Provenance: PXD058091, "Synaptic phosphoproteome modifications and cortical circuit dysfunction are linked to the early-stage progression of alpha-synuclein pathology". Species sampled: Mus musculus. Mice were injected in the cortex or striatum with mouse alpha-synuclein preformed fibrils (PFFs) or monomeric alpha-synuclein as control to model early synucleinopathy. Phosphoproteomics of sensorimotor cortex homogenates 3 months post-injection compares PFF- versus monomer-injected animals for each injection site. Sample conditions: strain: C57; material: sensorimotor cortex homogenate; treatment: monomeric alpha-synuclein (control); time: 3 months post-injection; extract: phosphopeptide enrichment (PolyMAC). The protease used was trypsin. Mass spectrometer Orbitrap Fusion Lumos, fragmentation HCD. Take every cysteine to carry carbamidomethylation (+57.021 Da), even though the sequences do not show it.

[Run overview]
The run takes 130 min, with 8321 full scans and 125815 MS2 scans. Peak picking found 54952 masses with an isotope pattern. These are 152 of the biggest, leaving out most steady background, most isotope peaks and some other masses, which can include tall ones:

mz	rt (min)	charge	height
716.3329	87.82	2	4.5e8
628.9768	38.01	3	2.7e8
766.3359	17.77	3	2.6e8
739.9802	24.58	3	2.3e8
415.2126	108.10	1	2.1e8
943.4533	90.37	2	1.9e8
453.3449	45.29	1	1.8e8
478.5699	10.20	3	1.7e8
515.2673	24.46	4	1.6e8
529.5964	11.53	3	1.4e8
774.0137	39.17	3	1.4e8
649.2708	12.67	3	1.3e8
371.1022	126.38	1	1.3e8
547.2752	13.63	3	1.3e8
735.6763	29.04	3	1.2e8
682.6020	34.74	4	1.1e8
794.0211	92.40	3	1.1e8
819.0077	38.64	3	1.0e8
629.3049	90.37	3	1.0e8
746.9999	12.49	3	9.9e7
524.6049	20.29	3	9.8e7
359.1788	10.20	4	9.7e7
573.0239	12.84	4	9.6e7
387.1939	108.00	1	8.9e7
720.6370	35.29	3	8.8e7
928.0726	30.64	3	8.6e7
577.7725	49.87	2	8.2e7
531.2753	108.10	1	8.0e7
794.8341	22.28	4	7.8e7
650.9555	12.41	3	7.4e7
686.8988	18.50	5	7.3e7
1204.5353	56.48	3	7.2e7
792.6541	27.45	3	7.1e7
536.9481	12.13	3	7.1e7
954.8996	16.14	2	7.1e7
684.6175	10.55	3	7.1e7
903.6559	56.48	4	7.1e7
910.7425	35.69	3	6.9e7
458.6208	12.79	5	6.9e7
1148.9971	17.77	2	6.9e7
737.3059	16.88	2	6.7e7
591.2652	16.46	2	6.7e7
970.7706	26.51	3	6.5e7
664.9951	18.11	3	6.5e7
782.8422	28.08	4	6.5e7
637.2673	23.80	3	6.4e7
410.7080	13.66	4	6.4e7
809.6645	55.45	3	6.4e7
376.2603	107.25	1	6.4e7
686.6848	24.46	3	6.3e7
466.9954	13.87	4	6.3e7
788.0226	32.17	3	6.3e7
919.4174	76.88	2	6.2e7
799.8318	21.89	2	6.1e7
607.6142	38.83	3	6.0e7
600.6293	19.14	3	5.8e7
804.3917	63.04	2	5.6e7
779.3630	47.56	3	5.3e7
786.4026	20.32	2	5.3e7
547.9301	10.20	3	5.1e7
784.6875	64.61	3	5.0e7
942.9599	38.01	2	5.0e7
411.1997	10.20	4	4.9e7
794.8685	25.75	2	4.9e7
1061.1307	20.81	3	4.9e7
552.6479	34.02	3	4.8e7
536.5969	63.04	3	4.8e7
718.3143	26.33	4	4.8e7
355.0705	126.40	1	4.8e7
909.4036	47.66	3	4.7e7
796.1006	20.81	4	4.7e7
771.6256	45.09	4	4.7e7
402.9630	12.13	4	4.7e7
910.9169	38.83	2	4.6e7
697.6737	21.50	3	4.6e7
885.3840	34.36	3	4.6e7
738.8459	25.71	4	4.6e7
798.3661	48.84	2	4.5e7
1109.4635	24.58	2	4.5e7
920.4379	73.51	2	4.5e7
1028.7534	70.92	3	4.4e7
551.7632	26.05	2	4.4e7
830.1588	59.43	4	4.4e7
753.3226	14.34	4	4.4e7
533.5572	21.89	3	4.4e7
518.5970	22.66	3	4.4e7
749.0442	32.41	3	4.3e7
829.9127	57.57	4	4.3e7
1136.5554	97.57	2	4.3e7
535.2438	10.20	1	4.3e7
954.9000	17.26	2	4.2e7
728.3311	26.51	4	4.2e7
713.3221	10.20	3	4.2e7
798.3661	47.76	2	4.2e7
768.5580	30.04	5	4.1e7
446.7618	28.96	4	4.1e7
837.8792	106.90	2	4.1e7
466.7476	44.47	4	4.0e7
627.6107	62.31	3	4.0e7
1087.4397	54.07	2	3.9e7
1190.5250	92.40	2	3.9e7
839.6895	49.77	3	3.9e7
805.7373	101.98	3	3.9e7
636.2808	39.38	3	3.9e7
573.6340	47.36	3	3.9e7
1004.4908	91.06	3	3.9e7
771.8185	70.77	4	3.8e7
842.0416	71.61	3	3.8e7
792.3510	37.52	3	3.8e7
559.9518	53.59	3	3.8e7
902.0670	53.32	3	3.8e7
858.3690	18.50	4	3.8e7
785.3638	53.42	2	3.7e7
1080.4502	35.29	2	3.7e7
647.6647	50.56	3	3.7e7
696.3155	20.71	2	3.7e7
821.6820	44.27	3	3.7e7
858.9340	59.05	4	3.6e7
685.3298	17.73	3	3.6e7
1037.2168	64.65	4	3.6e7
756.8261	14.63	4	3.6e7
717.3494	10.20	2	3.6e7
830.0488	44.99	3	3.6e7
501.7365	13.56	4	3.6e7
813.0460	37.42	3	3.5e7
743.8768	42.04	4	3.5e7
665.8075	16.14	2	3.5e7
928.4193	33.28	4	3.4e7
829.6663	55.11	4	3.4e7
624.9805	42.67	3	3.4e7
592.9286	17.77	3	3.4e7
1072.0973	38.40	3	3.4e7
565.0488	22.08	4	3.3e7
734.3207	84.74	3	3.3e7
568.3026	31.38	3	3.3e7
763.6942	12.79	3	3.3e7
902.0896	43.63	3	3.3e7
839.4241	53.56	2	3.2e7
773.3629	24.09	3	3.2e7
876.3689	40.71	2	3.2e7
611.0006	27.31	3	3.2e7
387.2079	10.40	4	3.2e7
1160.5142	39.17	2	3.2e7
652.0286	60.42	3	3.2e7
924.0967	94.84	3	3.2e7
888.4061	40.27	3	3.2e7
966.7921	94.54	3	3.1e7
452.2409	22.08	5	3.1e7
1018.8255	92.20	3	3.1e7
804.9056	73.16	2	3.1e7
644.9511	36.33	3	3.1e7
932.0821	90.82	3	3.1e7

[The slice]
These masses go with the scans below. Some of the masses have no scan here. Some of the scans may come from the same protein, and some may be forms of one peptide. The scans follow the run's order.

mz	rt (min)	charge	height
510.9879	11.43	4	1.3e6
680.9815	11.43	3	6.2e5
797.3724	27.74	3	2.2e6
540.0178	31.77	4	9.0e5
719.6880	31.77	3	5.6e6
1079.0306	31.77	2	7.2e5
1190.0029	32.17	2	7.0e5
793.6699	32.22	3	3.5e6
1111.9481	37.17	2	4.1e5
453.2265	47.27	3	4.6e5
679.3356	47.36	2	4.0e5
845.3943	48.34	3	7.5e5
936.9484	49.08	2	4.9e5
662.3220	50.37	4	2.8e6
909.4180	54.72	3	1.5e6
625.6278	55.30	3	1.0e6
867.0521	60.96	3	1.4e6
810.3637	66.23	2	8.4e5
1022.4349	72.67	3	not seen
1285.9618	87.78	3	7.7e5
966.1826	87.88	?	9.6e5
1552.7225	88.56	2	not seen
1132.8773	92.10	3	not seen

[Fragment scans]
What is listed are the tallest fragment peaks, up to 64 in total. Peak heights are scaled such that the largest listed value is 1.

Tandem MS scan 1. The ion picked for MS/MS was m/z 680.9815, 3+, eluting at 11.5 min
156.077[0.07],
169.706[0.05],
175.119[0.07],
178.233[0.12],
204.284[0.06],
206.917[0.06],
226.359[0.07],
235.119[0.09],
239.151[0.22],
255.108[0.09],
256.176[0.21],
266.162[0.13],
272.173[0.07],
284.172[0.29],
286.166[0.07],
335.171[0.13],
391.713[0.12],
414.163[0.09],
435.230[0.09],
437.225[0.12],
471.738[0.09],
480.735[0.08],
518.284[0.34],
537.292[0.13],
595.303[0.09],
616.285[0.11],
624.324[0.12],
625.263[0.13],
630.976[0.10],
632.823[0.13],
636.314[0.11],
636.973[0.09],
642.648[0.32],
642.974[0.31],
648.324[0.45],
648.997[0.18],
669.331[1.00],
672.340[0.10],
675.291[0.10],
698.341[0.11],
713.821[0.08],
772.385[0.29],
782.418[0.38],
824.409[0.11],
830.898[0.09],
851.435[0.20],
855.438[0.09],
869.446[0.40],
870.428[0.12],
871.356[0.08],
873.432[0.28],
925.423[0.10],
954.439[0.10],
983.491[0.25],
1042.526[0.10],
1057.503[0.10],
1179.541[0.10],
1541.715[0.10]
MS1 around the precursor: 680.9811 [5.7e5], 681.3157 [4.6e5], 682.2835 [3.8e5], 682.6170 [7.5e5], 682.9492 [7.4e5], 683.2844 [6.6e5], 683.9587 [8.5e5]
Peak assignments:
284.172 → y2 +HK
518.284 → y4 +PH
256.176 → b2 +VR
669.331 → b6
335.171 → b6(2+)
782.418 → b7 +L
391.713 → b7(2+)
869.446 → b8 +S
435.230 → b8(2+)
983.491 → b9 +N
266.162 → y2-H2O
772.385 → y7-H3PO4
873.432 → y8-H3PO4
437.225 → y8-H3PO4(2+)
480.735 → y9-H3PO4(2+)
239.151 → b2-NH3
851.435 → b8-H2O
648.324 → parent-H3PO4(3+)
235.119 → internal PH
414.163 → internal PNSD
Candidate sequences:
- VRPNSDLSNSTGQS[Phospho]PHHK - confident

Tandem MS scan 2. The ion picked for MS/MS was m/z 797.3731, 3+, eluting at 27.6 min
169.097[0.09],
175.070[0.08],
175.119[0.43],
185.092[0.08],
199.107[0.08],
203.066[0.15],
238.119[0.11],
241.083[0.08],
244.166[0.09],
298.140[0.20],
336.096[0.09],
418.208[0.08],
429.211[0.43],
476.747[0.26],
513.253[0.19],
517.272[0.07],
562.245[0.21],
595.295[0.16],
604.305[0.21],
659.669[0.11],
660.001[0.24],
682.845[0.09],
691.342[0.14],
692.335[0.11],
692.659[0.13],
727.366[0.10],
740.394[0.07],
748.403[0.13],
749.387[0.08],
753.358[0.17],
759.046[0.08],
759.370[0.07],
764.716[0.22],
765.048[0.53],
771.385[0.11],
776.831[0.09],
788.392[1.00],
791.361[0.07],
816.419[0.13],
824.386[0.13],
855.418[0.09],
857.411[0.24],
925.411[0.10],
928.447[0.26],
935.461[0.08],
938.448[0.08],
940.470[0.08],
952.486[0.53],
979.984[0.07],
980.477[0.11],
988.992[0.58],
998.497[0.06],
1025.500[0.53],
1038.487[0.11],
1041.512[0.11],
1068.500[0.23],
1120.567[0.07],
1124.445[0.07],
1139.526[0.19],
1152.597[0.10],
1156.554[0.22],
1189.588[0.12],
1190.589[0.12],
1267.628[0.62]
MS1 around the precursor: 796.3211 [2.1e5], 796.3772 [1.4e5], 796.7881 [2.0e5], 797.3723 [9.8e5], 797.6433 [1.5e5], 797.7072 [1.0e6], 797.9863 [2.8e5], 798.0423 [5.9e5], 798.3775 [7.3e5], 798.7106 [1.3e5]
Peak assignments:
175.119 → y1 +R
418.208 → y3 +QD
517.272 → y4 +V
604.305 → y5 +S
691.342 → y6 +S
788.392 → y7 +P
562.245 → y10(2+) +PAS[Phospho]
203.066 → b2 +DS
1068.500 → b10
1139.526 → b11 +A
1267.628 → b12 +K
682.845 → b13(2+) +P
857.411 → y8-H3PO4
429.211 → y8-H3PO4(2+)
928.447 → y9-H3PO4
1025.500 → y10-H3PO4
513.253 → y10-H3PO4(2+)
940.470 → y18-H3PO4(2+)
988.992 → y19-H3PO4(2+)
298.140 → b3-H2O
175.070 → a2
764.716 → parent-H3PO4(3+)
791.361 → parent-H2O(3+)
169.097 → internal PA
185.092 → internal PS
336.096 → internal PAS[Phospho]
765.048 → parent-H3PO4(3+) isotope
Candidate sequences:
- DSLPSGPREEAKPAS[Phospho]PSSVQDR - confident

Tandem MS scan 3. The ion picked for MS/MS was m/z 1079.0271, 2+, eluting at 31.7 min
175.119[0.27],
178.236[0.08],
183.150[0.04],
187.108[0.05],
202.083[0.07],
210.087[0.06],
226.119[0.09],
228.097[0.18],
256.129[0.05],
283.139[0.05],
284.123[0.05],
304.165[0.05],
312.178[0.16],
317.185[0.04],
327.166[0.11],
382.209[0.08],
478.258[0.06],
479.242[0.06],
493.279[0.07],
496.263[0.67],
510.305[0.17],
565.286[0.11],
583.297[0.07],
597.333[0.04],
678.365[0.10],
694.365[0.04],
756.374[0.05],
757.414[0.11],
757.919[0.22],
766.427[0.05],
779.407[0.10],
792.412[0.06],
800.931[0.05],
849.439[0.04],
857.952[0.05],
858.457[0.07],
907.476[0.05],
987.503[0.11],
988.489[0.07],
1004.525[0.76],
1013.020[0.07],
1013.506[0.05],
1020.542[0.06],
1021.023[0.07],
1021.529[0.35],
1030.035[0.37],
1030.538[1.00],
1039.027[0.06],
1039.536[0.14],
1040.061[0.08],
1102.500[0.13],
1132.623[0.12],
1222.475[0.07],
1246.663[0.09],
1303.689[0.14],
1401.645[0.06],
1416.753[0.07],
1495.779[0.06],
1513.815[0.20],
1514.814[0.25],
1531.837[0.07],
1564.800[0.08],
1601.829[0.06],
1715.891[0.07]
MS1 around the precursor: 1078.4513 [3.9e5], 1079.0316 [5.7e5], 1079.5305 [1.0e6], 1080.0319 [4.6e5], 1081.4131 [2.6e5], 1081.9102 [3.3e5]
Peak assignments:
175.119 → y1 +R
312.178 → y2 +H
496.263 → y4 +PS
1102.500 → y9
1401.645 → y12 +GNK
478.258 → y4-H2O
479.242 → y4-NH3
565.286 → y5-H3PO4
678.365 → y6-H3PO4
779.407 → y7-H3PO4
907.476 → y8-H3PO4
1004.525 → y9-H3PO4
1132.623 → y10-H3PO4
1246.663 → y11-H3PO4
1303.689 → y12-H3PO4
1416.753 → y13-H3PO4
1513.815 → y14-H3PO4
757.414 → y14-H3PO4(2+)
800.931 → y15-H3PO4(2+)
857.952 → y16-H3PO4(2+)
228.097 → b3-H2O
327.166 → b4-H2O
1030.035 → parent-H3PO4(2+)
187.108 → internal SV
202.083 → internal NS
226.119 → internal PQ
382.209 → internal PLGN
510.305 → internal PLGNK
858.457 → y16-H3PO4(2+) isotope
1514.814 → y14-H3PO4 isotope
Candidate sequences:
- ASSVNSPLGNKPQTLS[Phospho]PSHR - probable

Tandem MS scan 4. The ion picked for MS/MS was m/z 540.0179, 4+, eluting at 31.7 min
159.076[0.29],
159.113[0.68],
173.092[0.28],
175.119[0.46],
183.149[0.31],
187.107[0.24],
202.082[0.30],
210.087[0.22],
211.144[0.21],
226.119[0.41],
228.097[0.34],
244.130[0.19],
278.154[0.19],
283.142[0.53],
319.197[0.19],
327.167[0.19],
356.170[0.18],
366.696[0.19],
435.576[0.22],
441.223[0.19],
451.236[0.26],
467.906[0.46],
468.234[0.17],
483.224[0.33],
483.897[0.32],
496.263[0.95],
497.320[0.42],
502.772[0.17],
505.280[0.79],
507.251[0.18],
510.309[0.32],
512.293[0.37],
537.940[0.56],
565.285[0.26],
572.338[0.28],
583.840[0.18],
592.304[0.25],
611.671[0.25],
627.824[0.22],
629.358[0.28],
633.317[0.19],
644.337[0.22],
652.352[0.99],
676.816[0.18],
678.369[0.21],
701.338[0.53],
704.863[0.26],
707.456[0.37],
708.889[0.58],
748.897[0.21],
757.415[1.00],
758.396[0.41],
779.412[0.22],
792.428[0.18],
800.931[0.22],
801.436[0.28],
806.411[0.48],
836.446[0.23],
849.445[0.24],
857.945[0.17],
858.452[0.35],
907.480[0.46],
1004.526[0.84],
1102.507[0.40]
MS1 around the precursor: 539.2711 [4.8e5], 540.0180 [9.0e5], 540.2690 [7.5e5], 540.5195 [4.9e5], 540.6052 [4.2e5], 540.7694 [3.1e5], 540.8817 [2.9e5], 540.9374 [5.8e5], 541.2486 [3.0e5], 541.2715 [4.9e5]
Same neutral mass as scan 3, at another charge and at about the same time. Recurring here: that scan's y1, y4 and y9.
Peak assignments:
175.119 → y1 +R
496.263 → y4 +PSH
1102.507 → y9
701.338 → y12(2+) +GNK
806.411 → y14(2+) +PL
537.940 → y14(3+)
159.076 → b2 +AS
565.285 → y5-H3PO4
283.142 → y5-H3PO4(2+)
678.369 → y6-H3PO4
779.412 → y7-H3PO4
907.480 → y8-H3PO4
1004.526 → y9-H3PO4
502.772 → y9-H3PO4(2+)
652.352 → y12-H3PO4(2+)
708.889 → y13-H3PO4(2+)
757.415 → y14-H3PO4(2+)
800.931 → y15-H3PO4(2+)
857.945 → y16-H3PO4(2+)
228.097 → b3-H2O
327.167 → b4-H2O
159.113 → internal SV-CO
183.149 → internal PL-CO
187.107 → internal SV
202.082 → internal NS
211.144 → internal PL
226.119 → internal PQ
801.436 → y15-H3PO4(2+) isotope
858.452 → y16-H3PO4(2+) isotope
Candidate sequences:
- ASSVNSPLGNKPQTLS[Phospho]PSHR - confident

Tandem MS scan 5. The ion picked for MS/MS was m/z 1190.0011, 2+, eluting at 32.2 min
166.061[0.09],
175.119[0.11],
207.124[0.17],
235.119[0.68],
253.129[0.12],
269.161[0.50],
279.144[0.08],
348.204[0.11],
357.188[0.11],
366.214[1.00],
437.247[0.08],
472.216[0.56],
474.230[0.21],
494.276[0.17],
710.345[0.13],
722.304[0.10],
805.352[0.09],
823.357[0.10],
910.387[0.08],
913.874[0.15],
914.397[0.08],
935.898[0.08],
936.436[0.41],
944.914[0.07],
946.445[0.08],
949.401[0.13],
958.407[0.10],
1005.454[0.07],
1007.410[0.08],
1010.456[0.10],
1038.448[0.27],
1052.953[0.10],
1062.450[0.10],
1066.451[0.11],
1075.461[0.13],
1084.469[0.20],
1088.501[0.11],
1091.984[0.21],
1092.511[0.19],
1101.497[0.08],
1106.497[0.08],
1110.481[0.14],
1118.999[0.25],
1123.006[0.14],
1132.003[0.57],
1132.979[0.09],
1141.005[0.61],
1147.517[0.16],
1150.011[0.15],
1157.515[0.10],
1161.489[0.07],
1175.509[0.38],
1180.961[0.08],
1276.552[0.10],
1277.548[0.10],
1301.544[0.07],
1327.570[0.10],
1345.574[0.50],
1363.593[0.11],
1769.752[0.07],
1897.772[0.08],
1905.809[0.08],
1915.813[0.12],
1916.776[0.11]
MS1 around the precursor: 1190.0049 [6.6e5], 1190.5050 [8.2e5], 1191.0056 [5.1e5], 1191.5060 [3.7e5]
Peak assignments:
269.161 → y2 +HL
366.214 → y3 +P
437.247 → y4 +A
494.276 → y5 +G
710.345 → y7 +SE
936.436 → y9 +PE
357.188 → b3 +RAE
472.216 → b4 +D
722.304 → b6 +SY
823.357 → b7 +T
910.387 → b8 +S
1038.448 → b9 +Q
1175.509 → b10 +H
1276.552 → b11 +T
1007.410 → b18(2+)
348.204 → y3-H2O
1005.454 → y10-H3PO4
1106.497 → y11-H3PO4
805.352 → b7-H2O
1157.515 → b10-H2O
1345.574 → b12-H3PO4
1915.813 → b18-H3PO4
958.407 → b18-H3PO4(2+)
1075.461 → b20-H3PO4(2+)
1010.456 → a9
1147.517 → a10
1141.005 → parent-H3PO4(2+)
207.124 → internal PH-CO
235.119 → internal PH
1277.548 → b11 isotope
Candidate sequences:
- RAEDSYTSQHTS[Phospho]PESEGAPHL - confident

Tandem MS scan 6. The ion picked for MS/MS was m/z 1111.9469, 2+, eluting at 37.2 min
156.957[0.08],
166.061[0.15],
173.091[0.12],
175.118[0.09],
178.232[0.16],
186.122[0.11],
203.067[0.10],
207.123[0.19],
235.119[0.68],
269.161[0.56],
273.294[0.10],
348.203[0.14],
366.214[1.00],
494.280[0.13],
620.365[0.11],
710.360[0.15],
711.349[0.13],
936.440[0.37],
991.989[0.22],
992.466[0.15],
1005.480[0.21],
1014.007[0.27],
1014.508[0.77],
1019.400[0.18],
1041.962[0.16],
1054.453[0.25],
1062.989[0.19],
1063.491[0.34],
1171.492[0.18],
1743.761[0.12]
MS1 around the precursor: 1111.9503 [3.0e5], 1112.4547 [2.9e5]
Against scan 5, the neutral mass is about 156.11 Da lighter. The peaks in common include scan 5's y2, y3, y5, y7 and y9. Moved by the same mass: that scan's b10 to 1019.400 (b9 here).
Peak assignments:
269.161 → y2 +HL
366.214 → y3 +P
494.280 → y5 +GA
710.360 → y7 +SE
936.440 → y9 +PE
1019.400 → b9
348.203 → y3-H2O
1005.480 → y10-H3PO4
173.091 → a2
Candidate sequences:
- AEDSYTSQHTS[Phospho]PESEGAPHL - probable

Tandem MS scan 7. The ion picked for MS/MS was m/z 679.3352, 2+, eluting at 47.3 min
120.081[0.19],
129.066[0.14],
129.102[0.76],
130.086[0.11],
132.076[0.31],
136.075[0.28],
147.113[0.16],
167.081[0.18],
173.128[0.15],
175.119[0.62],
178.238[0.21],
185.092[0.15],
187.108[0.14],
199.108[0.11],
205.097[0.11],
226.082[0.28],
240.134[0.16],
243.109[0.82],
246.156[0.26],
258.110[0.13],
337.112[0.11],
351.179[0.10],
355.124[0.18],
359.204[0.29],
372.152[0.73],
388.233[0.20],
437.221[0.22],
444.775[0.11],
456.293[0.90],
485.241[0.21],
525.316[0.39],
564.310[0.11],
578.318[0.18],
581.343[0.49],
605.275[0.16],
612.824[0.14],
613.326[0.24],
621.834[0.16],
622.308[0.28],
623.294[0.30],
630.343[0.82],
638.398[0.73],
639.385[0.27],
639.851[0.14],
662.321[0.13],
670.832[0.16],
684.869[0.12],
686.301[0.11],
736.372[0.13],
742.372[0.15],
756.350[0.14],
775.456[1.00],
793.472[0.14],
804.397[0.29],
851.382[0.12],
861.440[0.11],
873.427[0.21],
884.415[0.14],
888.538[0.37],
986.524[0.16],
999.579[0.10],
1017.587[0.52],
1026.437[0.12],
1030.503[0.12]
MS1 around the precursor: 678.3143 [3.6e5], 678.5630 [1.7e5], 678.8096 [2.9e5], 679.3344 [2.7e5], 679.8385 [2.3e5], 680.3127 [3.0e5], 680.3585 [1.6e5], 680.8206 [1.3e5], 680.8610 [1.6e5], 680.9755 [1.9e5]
Peak assignments:
175.119 → y1 +R
246.156 → y2 +A
456.293 → y4 +PI
623.294 → y5 +S[Phospho]
736.372 → y6 +L
873.427 → y7 +H
437.221 → y7(2+)
986.524 → y8 +I
622.308 → y10(2+) +QE
243.109 → b2 +NQ
372.152 → b3 +E
485.241 → b4 +I
525.316 → y5-H3PO4
638.398 → y6-H3PO4
775.456 → y7-H3PO4
388.233 → y7-H3PO4(2+)
888.538 → y8-H3PO4
444.775 → y8-H3PO4(2+)
1017.587 → y9-H3PO4
226.082 → b2-NH3
355.124 → b3-NH3
605.275 → b5-NH3
804.397 → b7-H3PO4
630.343 → parent-H3PO4(2+)
670.832 → parent-NH3(2+)
258.110 → internal QE
Candidate sequences:
- NQEIHLS[Phospho]PIAR - confident

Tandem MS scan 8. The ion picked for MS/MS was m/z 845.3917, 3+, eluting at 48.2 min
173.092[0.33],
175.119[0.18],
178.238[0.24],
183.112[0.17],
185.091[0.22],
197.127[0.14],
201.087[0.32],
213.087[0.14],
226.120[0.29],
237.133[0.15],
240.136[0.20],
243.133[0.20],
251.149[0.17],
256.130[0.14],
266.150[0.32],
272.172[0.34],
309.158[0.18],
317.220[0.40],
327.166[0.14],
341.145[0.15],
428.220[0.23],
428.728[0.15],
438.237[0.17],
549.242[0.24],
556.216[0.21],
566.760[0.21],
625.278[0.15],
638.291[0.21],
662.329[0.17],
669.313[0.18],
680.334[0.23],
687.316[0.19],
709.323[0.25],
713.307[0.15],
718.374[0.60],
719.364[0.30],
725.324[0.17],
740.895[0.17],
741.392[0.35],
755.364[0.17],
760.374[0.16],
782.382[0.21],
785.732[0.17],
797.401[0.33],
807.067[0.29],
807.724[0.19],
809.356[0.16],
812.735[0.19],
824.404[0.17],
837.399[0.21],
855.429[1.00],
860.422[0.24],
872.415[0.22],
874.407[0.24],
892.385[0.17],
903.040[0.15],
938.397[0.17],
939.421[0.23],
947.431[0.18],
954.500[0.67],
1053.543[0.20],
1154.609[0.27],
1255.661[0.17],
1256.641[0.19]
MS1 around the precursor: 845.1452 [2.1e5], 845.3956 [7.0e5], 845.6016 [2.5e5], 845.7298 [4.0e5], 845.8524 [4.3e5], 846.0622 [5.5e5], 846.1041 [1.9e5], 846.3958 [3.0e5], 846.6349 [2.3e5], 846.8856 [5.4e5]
Peak assignments:
317.220 → y3 +GIK
718.374 → y7
855.429 → y8 +H
428.220 → y8(2+)
954.500 → y9 +V
1154.609 → y11 +TV
1255.661 → y12 +T
740.895 → y14(2+) +PQ
1053.543 → y19(2+)
680.334 → b7-H3PO4
812.735 → parent-H3PO4(3+)
309.158 → internal PQT-H2O
327.166 → internal PQT
Candidate sequences:
- S[Phospho]SSSVHLM[Oxidation]EPQTTVVHNATDGIK - possible
- SS[Phospho]SSVHLM[Oxidation]EPQTTVVHNATDGIK - unlikely
- SSSS[Phospho]VHLM[Oxidation]EPQTTVVHNATDGIK - unlikely
- SSS[Phospho]SVHLM[Oxidation]EPQTTVVHNATDGIK - unlikely

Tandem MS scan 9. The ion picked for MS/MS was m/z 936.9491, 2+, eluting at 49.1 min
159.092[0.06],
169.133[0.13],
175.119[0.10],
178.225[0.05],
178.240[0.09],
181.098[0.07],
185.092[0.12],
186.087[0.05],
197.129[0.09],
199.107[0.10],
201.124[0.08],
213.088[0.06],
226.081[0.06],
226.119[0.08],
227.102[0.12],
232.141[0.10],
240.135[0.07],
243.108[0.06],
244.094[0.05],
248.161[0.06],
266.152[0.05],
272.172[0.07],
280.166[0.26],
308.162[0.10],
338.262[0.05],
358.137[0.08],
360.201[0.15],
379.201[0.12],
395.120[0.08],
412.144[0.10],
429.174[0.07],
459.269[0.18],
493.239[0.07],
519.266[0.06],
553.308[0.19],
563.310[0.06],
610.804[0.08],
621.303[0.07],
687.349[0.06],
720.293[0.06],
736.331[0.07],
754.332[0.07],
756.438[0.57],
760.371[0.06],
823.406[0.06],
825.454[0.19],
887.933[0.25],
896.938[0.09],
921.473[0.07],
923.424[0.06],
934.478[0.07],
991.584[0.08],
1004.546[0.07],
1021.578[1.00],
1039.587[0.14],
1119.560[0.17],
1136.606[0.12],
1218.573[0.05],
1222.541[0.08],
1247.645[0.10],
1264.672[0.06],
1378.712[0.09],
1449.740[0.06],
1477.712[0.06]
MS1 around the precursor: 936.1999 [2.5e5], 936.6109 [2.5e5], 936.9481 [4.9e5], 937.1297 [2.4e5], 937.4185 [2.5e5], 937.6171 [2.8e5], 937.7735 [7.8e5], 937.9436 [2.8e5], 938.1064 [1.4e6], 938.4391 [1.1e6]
Peak assignments:
175.119 → y1 +R
232.141 → y2 +G
360.201 → y3 +Q
459.269 → y4 +V
756.438 → y7 +PSL
923.424 → y8 +S[Phospho]
1119.560 → y10 +PV
227.102 → b2 +EP
754.332 → b7
825.454 → y8-H3PO4
1021.578 → y10-H3PO4
1136.606 → y11-H3PO4
1264.672 → y12-H3PO4
1378.712 → y13-H3PO4
1449.740 → y14-H3PO4
308.162 → b3-H2O
379.201 → b4-H2O
493.239 → b5-H2O
621.303 → b6-H2O
736.331 → b7-H2O
199.107 → a2
169.133 → internal PV-CO
185.092 → internal PS
186.087 → internal AN
197.129 → internal PV
201.124 → internal SL
213.088 → internal DP
243.108 → internal NQ
244.094 → internal QD
358.137 → internal NQD
429.174 → internal ANQD
Candidate sequences:
- EPVANQDPVS[Phospho]PSLVQGR - confident

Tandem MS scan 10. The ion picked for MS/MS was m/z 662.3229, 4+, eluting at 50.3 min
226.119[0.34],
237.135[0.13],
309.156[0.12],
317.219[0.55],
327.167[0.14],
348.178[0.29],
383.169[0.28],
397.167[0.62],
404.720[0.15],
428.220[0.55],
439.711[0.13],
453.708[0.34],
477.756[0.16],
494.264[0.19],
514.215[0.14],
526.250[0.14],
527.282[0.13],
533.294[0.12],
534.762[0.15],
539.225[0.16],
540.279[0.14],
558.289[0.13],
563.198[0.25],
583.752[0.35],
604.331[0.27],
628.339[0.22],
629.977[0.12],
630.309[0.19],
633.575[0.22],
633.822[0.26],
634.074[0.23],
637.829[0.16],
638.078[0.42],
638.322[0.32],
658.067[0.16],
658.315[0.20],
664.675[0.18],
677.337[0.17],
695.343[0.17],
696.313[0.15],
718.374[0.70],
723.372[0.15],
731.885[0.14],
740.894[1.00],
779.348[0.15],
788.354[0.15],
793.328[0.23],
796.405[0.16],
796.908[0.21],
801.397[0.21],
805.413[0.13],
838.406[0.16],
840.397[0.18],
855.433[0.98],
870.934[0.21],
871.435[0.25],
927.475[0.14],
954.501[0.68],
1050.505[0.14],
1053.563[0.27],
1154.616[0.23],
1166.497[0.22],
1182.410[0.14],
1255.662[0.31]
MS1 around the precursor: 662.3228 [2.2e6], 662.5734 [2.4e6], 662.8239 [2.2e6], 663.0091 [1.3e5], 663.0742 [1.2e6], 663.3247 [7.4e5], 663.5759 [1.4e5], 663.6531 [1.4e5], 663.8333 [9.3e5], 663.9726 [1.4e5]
Peak assignments:
317.219 → y3 +GIK
533.294 → y5 +TD
604.331 → y6 +A
718.374 → y7 +N
855.433 → y8 +H
428.220 → y8(2+)
954.501 → y9 +V
477.756 → y9(2+)
1053.563 → y10 +V
1154.616 → y11 +T
1255.662 → y12 +T
628.339 → y12(2+)
740.894 → y14(2+) +PQ
494.264 → y14(3+)
805.413 → y15(2+) +E
870.934 → y16(2+) +M
927.475 → y17(2+) +L
793.328 → b7
397.167 → b7(2+)
453.708 → b8(2+) +L
1166.497 → b10 +ME
583.752 → b10(2+)
696.313 → b12(2+) +PQ
838.406 → y8-NH3
731.885 → y14-H2O(2+)
796.405 → y15-H2O(2+)
796.908 → y15-NH3(2+)
558.289 → b6-H3PO4
695.343 → b7-H3PO4
348.178 → b7-H3PO4(2+)
404.720 → b8-H3PO4(2+)
534.762 → b10-H3PO4(2+)
788.354 → b14-H2O(2+)
637.829 → parent-H3PO4(4+)
658.067 → parent-NH3(4+)
226.119 → internal PQ
237.135 → internal VH
309.156 → internal PQT-H2O
327.167 → internal PQT
527.282 → internal PQTTV
638.078 → parent-H3PO4(4+) isotope
658.315 → parent-NH3(4+) isotope
871.435 → y16(2+) isotope
Candidate sequences:
- KS[Phospho]SSSVHLMEPQTTVVHNATDGIK - unlikely
- KSS[Phospho]SSVHLMEPQTTVVHNATDGIK - unlikely
- KSSS[Phospho]SVHLMEPQTTVVHNATDGIK - unlikely
- KSSSS[Phospho]VHLMEPQTTVVHNATDGIK - unlikely

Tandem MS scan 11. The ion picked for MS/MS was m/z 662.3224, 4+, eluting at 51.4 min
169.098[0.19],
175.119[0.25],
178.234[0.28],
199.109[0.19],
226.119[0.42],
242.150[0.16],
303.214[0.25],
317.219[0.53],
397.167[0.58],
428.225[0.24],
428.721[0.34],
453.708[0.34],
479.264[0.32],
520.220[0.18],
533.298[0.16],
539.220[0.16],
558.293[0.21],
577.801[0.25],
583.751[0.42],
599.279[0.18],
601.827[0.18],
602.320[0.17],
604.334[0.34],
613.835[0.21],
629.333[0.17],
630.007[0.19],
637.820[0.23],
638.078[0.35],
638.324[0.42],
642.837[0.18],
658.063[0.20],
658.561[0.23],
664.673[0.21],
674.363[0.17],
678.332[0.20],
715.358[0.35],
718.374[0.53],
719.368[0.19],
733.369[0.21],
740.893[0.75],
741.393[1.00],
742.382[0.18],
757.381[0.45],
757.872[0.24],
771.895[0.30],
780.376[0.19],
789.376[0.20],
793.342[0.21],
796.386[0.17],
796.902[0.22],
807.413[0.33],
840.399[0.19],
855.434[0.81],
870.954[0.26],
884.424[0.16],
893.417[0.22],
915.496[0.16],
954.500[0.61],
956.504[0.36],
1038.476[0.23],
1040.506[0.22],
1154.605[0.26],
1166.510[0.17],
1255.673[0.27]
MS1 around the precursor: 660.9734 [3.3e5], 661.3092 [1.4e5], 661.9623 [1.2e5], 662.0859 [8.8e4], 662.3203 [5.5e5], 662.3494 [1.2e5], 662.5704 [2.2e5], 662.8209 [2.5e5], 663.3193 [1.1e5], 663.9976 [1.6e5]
Peak assignments:
317.219 → y3 +GIK
533.298 → y5 +TD
604.334 → y6 +A
718.374 → y7 +N
855.434 → y8 +H
428.225 → y8(2+)
954.500 → y9 +V
1154.605 → y11 +TV
1255.673 → y12 +T
740.893 → y14(2+) +PQ
397.167 → b7(2+)
453.708 → b8(2+) +L
1166.510 → b10 +ME
583.751 → b10(2+)
796.902 → y15-NH3(2+)
558.293 → b6-H3PO4
637.820 → parent-H3PO4(4+)
658.063 → parent-NH3(4+)
741.393 → y14(2+) isotope
Candidate sequences:
- KS[Phospho]SSSVHLMEPQTTVVHNATDGIK - unlikely
- KSSSS[Phospho]VHLMEPQTTVVHNATDGIK - unlikely
- KSSS[Phospho]SVHLMEPQTTVVHNATDGIK - unlikely
- KSS[Phospho]SSVHLMEPQTTVVHNATDGIK - unlikely

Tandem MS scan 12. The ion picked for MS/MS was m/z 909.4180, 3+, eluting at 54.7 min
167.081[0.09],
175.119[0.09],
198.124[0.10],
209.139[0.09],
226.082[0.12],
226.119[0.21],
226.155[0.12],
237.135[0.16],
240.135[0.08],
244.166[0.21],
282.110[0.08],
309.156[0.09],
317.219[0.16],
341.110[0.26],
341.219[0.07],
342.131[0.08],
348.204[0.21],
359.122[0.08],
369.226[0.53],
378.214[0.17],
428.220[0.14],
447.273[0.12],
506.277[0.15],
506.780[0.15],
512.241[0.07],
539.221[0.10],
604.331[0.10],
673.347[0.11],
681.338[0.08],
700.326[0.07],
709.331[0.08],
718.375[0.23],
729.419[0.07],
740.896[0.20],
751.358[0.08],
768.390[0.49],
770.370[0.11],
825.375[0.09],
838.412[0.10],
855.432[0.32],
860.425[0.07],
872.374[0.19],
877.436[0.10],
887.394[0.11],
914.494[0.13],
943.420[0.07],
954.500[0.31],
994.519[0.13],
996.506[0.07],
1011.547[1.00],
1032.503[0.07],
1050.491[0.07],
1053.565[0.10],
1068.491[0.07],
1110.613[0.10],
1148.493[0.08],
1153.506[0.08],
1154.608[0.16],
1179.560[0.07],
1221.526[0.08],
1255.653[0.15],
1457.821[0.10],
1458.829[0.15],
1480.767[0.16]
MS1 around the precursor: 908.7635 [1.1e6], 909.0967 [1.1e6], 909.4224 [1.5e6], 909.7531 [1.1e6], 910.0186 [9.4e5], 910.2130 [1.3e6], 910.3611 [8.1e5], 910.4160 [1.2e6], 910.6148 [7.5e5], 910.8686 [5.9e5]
Peak assignments:
317.219 → y3 +GIK
604.331 → y6 +ATD
718.375 → y7 +N
855.432 → y8 +H
428.220 → y8(2+)
954.500 → y9 +V
1053.565 → y10 +V
1154.608 → y11 +T
1255.653 → y12 +T
1480.767 → y14 +PQ
740.896 → y14(2+)
838.412 → y8-NH3
198.124 → b2-H3PO4
1148.493 → b10-H3PO4
Candidate sequences:
- KS[Phospho]S[Phospho]SSVHLMEPQTTVVHNATDGIK - unlikely
- KS[Phospho]SSS[Phospho]VHLMEPQTTVVHNATDGIK - unlikely
- KS[Phospho]SS[Phospho]SVHLMEPQTTVVHNATDGIK - unlikely
- KSSS[Phospho]S[Phospho]VHLMEPQTTVVHNATDGIK - unlikely

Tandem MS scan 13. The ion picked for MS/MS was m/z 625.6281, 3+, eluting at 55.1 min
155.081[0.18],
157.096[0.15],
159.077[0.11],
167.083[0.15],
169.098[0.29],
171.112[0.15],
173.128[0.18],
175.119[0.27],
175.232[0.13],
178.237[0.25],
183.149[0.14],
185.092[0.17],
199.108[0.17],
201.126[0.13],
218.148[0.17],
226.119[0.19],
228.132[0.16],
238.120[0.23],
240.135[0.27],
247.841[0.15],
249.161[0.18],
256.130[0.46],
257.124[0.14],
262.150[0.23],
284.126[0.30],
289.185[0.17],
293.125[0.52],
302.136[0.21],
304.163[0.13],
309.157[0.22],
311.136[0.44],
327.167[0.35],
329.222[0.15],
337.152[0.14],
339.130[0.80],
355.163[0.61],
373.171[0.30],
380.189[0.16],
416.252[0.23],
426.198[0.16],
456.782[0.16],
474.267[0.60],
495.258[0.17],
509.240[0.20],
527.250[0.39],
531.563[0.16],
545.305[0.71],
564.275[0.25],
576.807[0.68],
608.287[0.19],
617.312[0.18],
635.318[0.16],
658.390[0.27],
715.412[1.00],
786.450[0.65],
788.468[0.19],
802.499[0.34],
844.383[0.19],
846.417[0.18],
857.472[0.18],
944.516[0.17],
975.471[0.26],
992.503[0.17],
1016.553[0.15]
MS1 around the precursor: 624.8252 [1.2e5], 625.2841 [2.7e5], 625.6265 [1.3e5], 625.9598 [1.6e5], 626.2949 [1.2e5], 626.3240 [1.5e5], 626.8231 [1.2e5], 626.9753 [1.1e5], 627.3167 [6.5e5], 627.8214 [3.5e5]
Peak assignments:
218.148 → y2 +AK
289.185 → y3 +A
474.267 → y5 +GQ
545.305 → y6 +A
658.390 → y7 +L
715.412 → y8 +G
786.450 → y9 +A
857.472 → y10 +A
944.516 → y11 +S
201.126 → y2-NH3
339.130 → b4-H2O
238.120 → internal SAP-H2O
240.135 → internal APA
256.130 → internal SAP
257.124 → internal AGQ
327.167 → internal SAPA
Candidate sequences:
- [Gln->pyro-Glu]-QSSAPAS[Phospho]PAASAAGLAGQAAK - unlikely
- [Gln->pyro-Glu]-QS[Phospho]SAPASPAASAAGLAGQAAK - unlikely
- [Gln->pyro-Glu]-QSS[Phospho]APASPAASAAGLAGQAAK - unlikely

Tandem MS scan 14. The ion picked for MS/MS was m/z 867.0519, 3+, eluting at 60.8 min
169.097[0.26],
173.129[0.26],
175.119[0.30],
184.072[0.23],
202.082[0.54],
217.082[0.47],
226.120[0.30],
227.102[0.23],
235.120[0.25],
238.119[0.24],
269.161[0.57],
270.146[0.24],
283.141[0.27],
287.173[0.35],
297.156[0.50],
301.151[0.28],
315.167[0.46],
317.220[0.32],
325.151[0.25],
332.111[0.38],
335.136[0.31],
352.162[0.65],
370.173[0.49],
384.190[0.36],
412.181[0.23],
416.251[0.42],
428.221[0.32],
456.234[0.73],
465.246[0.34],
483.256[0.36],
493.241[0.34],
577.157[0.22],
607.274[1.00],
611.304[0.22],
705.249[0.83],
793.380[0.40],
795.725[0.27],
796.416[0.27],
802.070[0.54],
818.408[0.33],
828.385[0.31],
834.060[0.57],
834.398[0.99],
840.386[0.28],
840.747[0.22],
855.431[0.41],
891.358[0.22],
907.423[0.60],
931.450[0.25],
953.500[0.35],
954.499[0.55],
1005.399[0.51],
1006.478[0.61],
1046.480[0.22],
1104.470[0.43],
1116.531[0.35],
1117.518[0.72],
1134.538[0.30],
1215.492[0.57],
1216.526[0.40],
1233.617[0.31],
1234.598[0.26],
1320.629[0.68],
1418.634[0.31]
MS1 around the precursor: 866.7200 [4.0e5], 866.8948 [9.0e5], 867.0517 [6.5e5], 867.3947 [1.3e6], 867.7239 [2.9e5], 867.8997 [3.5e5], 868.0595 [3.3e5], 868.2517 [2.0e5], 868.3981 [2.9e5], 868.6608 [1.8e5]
Peak assignments:
317.220 → y3 +GIK
855.431 → y8
428.221 → y8(2+)
954.499 → y9 +V
796.416 → y15-H2O(2+)
891.358 → b8-H3PO4
834.060 → parent-H3PO4(3+)
834.398 → parent-H3PO4(3+) isotope
Candidate sequences:
- S[Phospho]SSS[Phospho]VHLMEPQTTVVHNATDGIK picked at isotope +1 - unlikely
- S[Phospho]S[Phospho]SSVHLMEPQTTVVHNATDGIK picked at isotope +1 - unlikely
- S[Phospho]SS[Phospho]SVHLMEPQTTVVHNATDGIK picked at isotope +1 - unlikely

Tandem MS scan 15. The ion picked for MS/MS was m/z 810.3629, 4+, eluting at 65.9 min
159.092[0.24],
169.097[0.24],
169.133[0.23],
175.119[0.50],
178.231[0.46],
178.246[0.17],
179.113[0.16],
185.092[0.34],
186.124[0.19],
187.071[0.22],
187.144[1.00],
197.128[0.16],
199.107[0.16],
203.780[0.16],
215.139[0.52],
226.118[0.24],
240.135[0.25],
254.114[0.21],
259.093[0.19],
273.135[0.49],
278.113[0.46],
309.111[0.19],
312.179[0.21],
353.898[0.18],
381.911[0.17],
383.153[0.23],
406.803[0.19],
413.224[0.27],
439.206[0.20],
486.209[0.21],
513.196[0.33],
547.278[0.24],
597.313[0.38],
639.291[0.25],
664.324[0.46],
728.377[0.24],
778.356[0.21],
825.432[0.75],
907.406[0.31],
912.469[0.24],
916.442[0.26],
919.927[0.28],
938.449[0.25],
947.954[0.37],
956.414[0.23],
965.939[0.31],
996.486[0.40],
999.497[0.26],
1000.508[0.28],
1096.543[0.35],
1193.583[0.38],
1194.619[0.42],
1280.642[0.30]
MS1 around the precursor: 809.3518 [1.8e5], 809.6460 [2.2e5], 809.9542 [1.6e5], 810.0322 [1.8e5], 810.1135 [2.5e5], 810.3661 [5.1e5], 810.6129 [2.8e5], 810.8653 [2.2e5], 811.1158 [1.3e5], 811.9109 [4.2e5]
Peak assignments:
175.119 → y1 +R
312.179 → y2 +H
728.377 → y6
825.432 → y7 +P
413.224 → y7(2+)
912.469 → y8 +S
999.497 → y9 +S
1096.543 → y10 +P
597.313 → y11(2+) +P
1280.642 → y12 +S
215.139 → b2 +TL
916.442 → y17-H3PO4(2+)
956.414 → y17-H2O(2+)
197.128 → b2-H2O
187.144 → a2
1000.508 → y9 isotope
Candidate sequences:
- TLYNVEEEDNTPS[Phospho]THFSPPSSPSMVVHR picked at isotope +1 - possible
- TLYNVEEEDNT[Phospho]PSTHFSPPSSPSMVVHR picked at isotope +1 - unlikely
- TLYNVEEEDNTPST[Phospho]HFSPPSSPSMVVHR picked at isotope +1 - unlikely
- TLYNVEEEDNTPSTHFS[Phospho]PPSSPSMVVHR picked at isotope +1 - unlikely

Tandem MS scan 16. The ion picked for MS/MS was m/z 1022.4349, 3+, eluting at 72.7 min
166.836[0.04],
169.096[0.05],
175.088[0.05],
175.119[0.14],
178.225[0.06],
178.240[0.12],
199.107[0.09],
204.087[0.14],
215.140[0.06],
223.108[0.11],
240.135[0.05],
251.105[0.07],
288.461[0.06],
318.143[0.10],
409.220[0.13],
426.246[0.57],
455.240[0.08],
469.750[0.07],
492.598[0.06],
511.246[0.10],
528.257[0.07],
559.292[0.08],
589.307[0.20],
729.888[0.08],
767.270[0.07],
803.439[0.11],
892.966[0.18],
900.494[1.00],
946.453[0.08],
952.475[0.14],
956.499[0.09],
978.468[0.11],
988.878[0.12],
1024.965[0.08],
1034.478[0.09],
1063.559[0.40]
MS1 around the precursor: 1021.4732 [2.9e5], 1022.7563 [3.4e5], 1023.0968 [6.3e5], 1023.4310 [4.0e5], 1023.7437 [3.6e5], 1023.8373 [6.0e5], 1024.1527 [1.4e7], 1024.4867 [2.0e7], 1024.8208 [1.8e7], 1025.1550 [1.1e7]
Peak assignments:
175.119 → y1 +R
426.246 → y4 +PPG
589.307 → y5 +Y
803.439 → y7 +TL
900.494 → y8 +P
1063.559 → y9 +Y
1024.965 → y17(2+)
251.105 → b2 +YS
409.220 → y4-NH3
729.888 → y13-H3PO4(2+)
223.108 → a2
199.107 → internal PT
215.140 → internal TL
318.143 → internal PGY
Candidate sequences:
- YSPGYCSSDS[Phospho]PLDS[Phospho]PTKYPTLYPPGR - likely
- YSPGYCSSDS[Phospho]PLDSPT[Phospho]KYPTLYPPGR - unlikely

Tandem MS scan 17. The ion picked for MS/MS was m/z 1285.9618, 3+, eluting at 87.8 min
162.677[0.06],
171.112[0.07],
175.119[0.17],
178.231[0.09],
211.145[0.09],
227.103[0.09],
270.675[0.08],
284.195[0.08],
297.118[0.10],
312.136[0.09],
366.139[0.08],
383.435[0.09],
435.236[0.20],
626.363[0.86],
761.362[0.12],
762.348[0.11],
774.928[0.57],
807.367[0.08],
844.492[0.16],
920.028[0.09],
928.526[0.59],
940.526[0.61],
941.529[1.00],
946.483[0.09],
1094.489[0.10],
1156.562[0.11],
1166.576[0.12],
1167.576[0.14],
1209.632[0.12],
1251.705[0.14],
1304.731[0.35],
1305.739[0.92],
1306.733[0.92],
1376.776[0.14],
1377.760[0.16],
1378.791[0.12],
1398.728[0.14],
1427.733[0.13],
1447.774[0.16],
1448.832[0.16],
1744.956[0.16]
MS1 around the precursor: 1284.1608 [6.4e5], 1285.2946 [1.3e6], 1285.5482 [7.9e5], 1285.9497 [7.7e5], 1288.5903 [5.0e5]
Peak assignments:
175.119 → y1 +R
844.492 → y8
1251.705 → y12
626.363 → y12(2+)
774.928 → y15(2+) +PAE
928.526 → y18(2+) +PPL
1156.562 → y21(2+) +ECS[Phospho]
171.112 → b2 +GL
284.195 → b3 +L
Candidate sequences:
- GLLSQNGSFGPSPVSGGECS[Phospho]PPLPAEPPGRPLSATLSR picked at isotope +2 - unlikely
- GLLSQN[Deamidated]GSFGPSPVSGGECS[Phospho]PPLPAEPPGRPLSATLSR picked at isotope +1 - unlikely
- GLLSQNGSFGPS[Phospho]PVSGGECSPPLPAEPPGRPLSATLSR picked at isotope +2 - unlikely

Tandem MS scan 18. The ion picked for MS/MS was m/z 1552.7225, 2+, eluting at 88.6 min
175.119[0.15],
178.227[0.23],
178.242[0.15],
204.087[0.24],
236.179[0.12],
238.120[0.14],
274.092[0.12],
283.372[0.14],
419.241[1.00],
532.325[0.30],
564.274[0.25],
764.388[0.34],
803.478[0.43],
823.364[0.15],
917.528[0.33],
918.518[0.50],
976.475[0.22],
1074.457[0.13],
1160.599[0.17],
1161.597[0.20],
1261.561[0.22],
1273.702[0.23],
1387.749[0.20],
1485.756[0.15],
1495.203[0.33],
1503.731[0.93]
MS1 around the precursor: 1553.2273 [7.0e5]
Peak assignments:
175.119 → y1 +R
419.241 → y3 +PF
532.325 → y4 +I
803.478 → y7 +GTI
1161.597 → y10 +QDN[Deamidated]
1387.749 → y12 +II
1485.756 → y13-NH3
564.274 → b6-H3PO4
764.388 → b8-H3PO4
Candidate sequences:
- PGPT[Phospho]QTLSPNGENNNDIIQDN[Deamidated]GTIIPFR picked at isotope +1 - possible
- PGPT[Phospho]QTLSPN[Deamidated]GENNNDIIQDNGTIIPFR picked at isotope +1 - unlikely

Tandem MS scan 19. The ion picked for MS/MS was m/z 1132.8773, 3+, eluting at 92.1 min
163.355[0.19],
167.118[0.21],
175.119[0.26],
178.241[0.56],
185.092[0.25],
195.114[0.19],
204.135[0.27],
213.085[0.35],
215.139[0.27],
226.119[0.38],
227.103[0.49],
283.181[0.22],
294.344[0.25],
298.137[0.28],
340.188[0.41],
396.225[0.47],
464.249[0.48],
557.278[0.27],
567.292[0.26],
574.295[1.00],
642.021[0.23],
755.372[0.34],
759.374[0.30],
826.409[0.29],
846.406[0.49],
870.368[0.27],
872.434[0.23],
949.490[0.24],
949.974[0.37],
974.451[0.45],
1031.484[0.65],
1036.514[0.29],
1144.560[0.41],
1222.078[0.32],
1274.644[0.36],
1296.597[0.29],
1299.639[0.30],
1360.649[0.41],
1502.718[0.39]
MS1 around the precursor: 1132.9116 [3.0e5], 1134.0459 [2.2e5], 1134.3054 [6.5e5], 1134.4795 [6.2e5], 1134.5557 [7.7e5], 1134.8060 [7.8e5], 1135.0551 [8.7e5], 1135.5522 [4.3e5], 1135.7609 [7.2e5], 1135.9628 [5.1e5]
Peak assignments:
175.119 → y1 +R
574.295 → y5
759.374 → y7 +GQ
846.406 → y8 +S
1031.484 → y10 +GQ
1144.560 → y11 +L
1360.649 → y13 +SE
1502.718 → y15 +AA
872.434 → y17(2+) +LQ
396.225 → internal PGLQ
Candidate sequences:
- SSSLNS[Phospho]TDSGSGLLLPGLQAASELGQSGQPSSQR - unlikely
- SSS[Phospho]LNSTDSGSGLLLPGLQAASELGQSGQPSSQR - unlikely
- SS[Phospho]SLNSTDSGSGLLLPGLQAASELGQSGQPSSQR - unlikely
- SSSLNSTDS[Phospho]GSGLLLPGLQAASELGQSGQPSSQR - unlikely

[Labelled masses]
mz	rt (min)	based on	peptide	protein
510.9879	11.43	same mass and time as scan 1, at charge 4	VRPNSDLSNSTGQS[Phospho]PHHK	Mark3
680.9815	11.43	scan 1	VRPNSDLSNSTGQS[Phospho]PHHK	Mark3
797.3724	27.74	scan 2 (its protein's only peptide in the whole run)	DSLPSGPREEAKPAS[Phospho]PSSVQDR	Mia3 (rests on one peptide)
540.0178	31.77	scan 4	ASSVNSPLGNKPQTLS[Phospho]PSHR	Zc2hc1a
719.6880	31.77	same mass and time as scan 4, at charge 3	ASSVNSPLGNKPQTLS[Phospho]PSHR	Zc2hc1a
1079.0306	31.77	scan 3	ASSVNSPLGNKPQTLS[Phospho]PSHR	Zc2hc1a
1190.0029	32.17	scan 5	RAEDSYTSQHTS[Phospho]PESEGAPHL	Eps8l2
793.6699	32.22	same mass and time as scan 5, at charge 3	RAEDSYTSQHTS[Phospho]PESEGAPHL	Eps8l2
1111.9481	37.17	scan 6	AEDSYTSQHTS[Phospho]PESEGAPHL	Eps8l2
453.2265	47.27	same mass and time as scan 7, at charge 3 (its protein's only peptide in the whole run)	NQEIHLS[Phospho]PIAR	Ptprr (rests on one peptide)
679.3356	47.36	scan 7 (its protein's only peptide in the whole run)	NQEIHLS[Phospho]PIAR	Ptprr (rests on one peptide)
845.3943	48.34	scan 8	S[Phospho]SSSVHLM[Oxidation]EPQTTVVHNATDGIK (site uncertain)	Camk2g
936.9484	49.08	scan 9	EPVANQDPVS[Phospho]PSLVQGR	Chrm2
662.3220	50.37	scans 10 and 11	KS[Phospho]SSSVHLMEPQTTVVHNATDGIK (site uncertain)	Camk2g
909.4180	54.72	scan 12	KS[Phospho]S[Phospho]SSVHLMEPQTTVVHNATDGIK (only a guess)	Camk2g, if the peptide is right
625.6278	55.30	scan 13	[Gln->pyro-Glu]-QSSAPAS[Phospho]PAASAAGLAGQAAK (site uncertain)	Camk2g
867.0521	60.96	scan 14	S[Phospho]SSS[Phospho]VHLMEPQTTVVHNATDGIK picked at isotope +1 (only a guess)	Camk2g, if the peptide is right
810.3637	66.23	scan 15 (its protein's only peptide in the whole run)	TLYNVEEEDNTPS[Phospho]THFSPPSSPSMVVHR picked at isotope +1 (site uncertain)	Grm1 (rests on one peptide)
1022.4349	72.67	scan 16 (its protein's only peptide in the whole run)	YSPGYCSSDS[Phospho]PLDS[Phospho]PTKYPTLYPPGR (uncertain)	Daglb, if the peptide is right (rests on one peptide)
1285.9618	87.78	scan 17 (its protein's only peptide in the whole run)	GLLSQNGSFGPSPVSGGECS[Phospho]PPLPAEPPGRPLSATLSR picked at isotope +2 (only a guess)	Mia3, if the peptide is right (rests on one peptide)
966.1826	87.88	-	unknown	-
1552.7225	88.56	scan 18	PGPT[Phospho]QTLSPNGENNNDIIQDN[Deamidated]GTIIPFR picked at isotope +1 (uncertain)	Mapre2
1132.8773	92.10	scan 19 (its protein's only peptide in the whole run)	SSSLNS[Phospho]TDSGSGLLLPGLQAASELGQSGQPSSQR (only a guess)	Tecpr2, if the peptide is right (rests on one peptide)

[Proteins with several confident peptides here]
- Scans 5 and 6: 2 peptides of Epidermal growth factor receptor kinase substrate 8-like protein 2 (Eps8l2, Q99K30). These scans cover residues 709-729 of its 729 residues.
- Scans 8, 10, 11 and 13: 3 peptides of Calcium/calmodulin-dependent protein kinase II gamma (Camk2g, A0A286YCB8). These scans cover residues 125-145 and 160-183 of its 224 residues. Scans 12 and 14 may belong here too.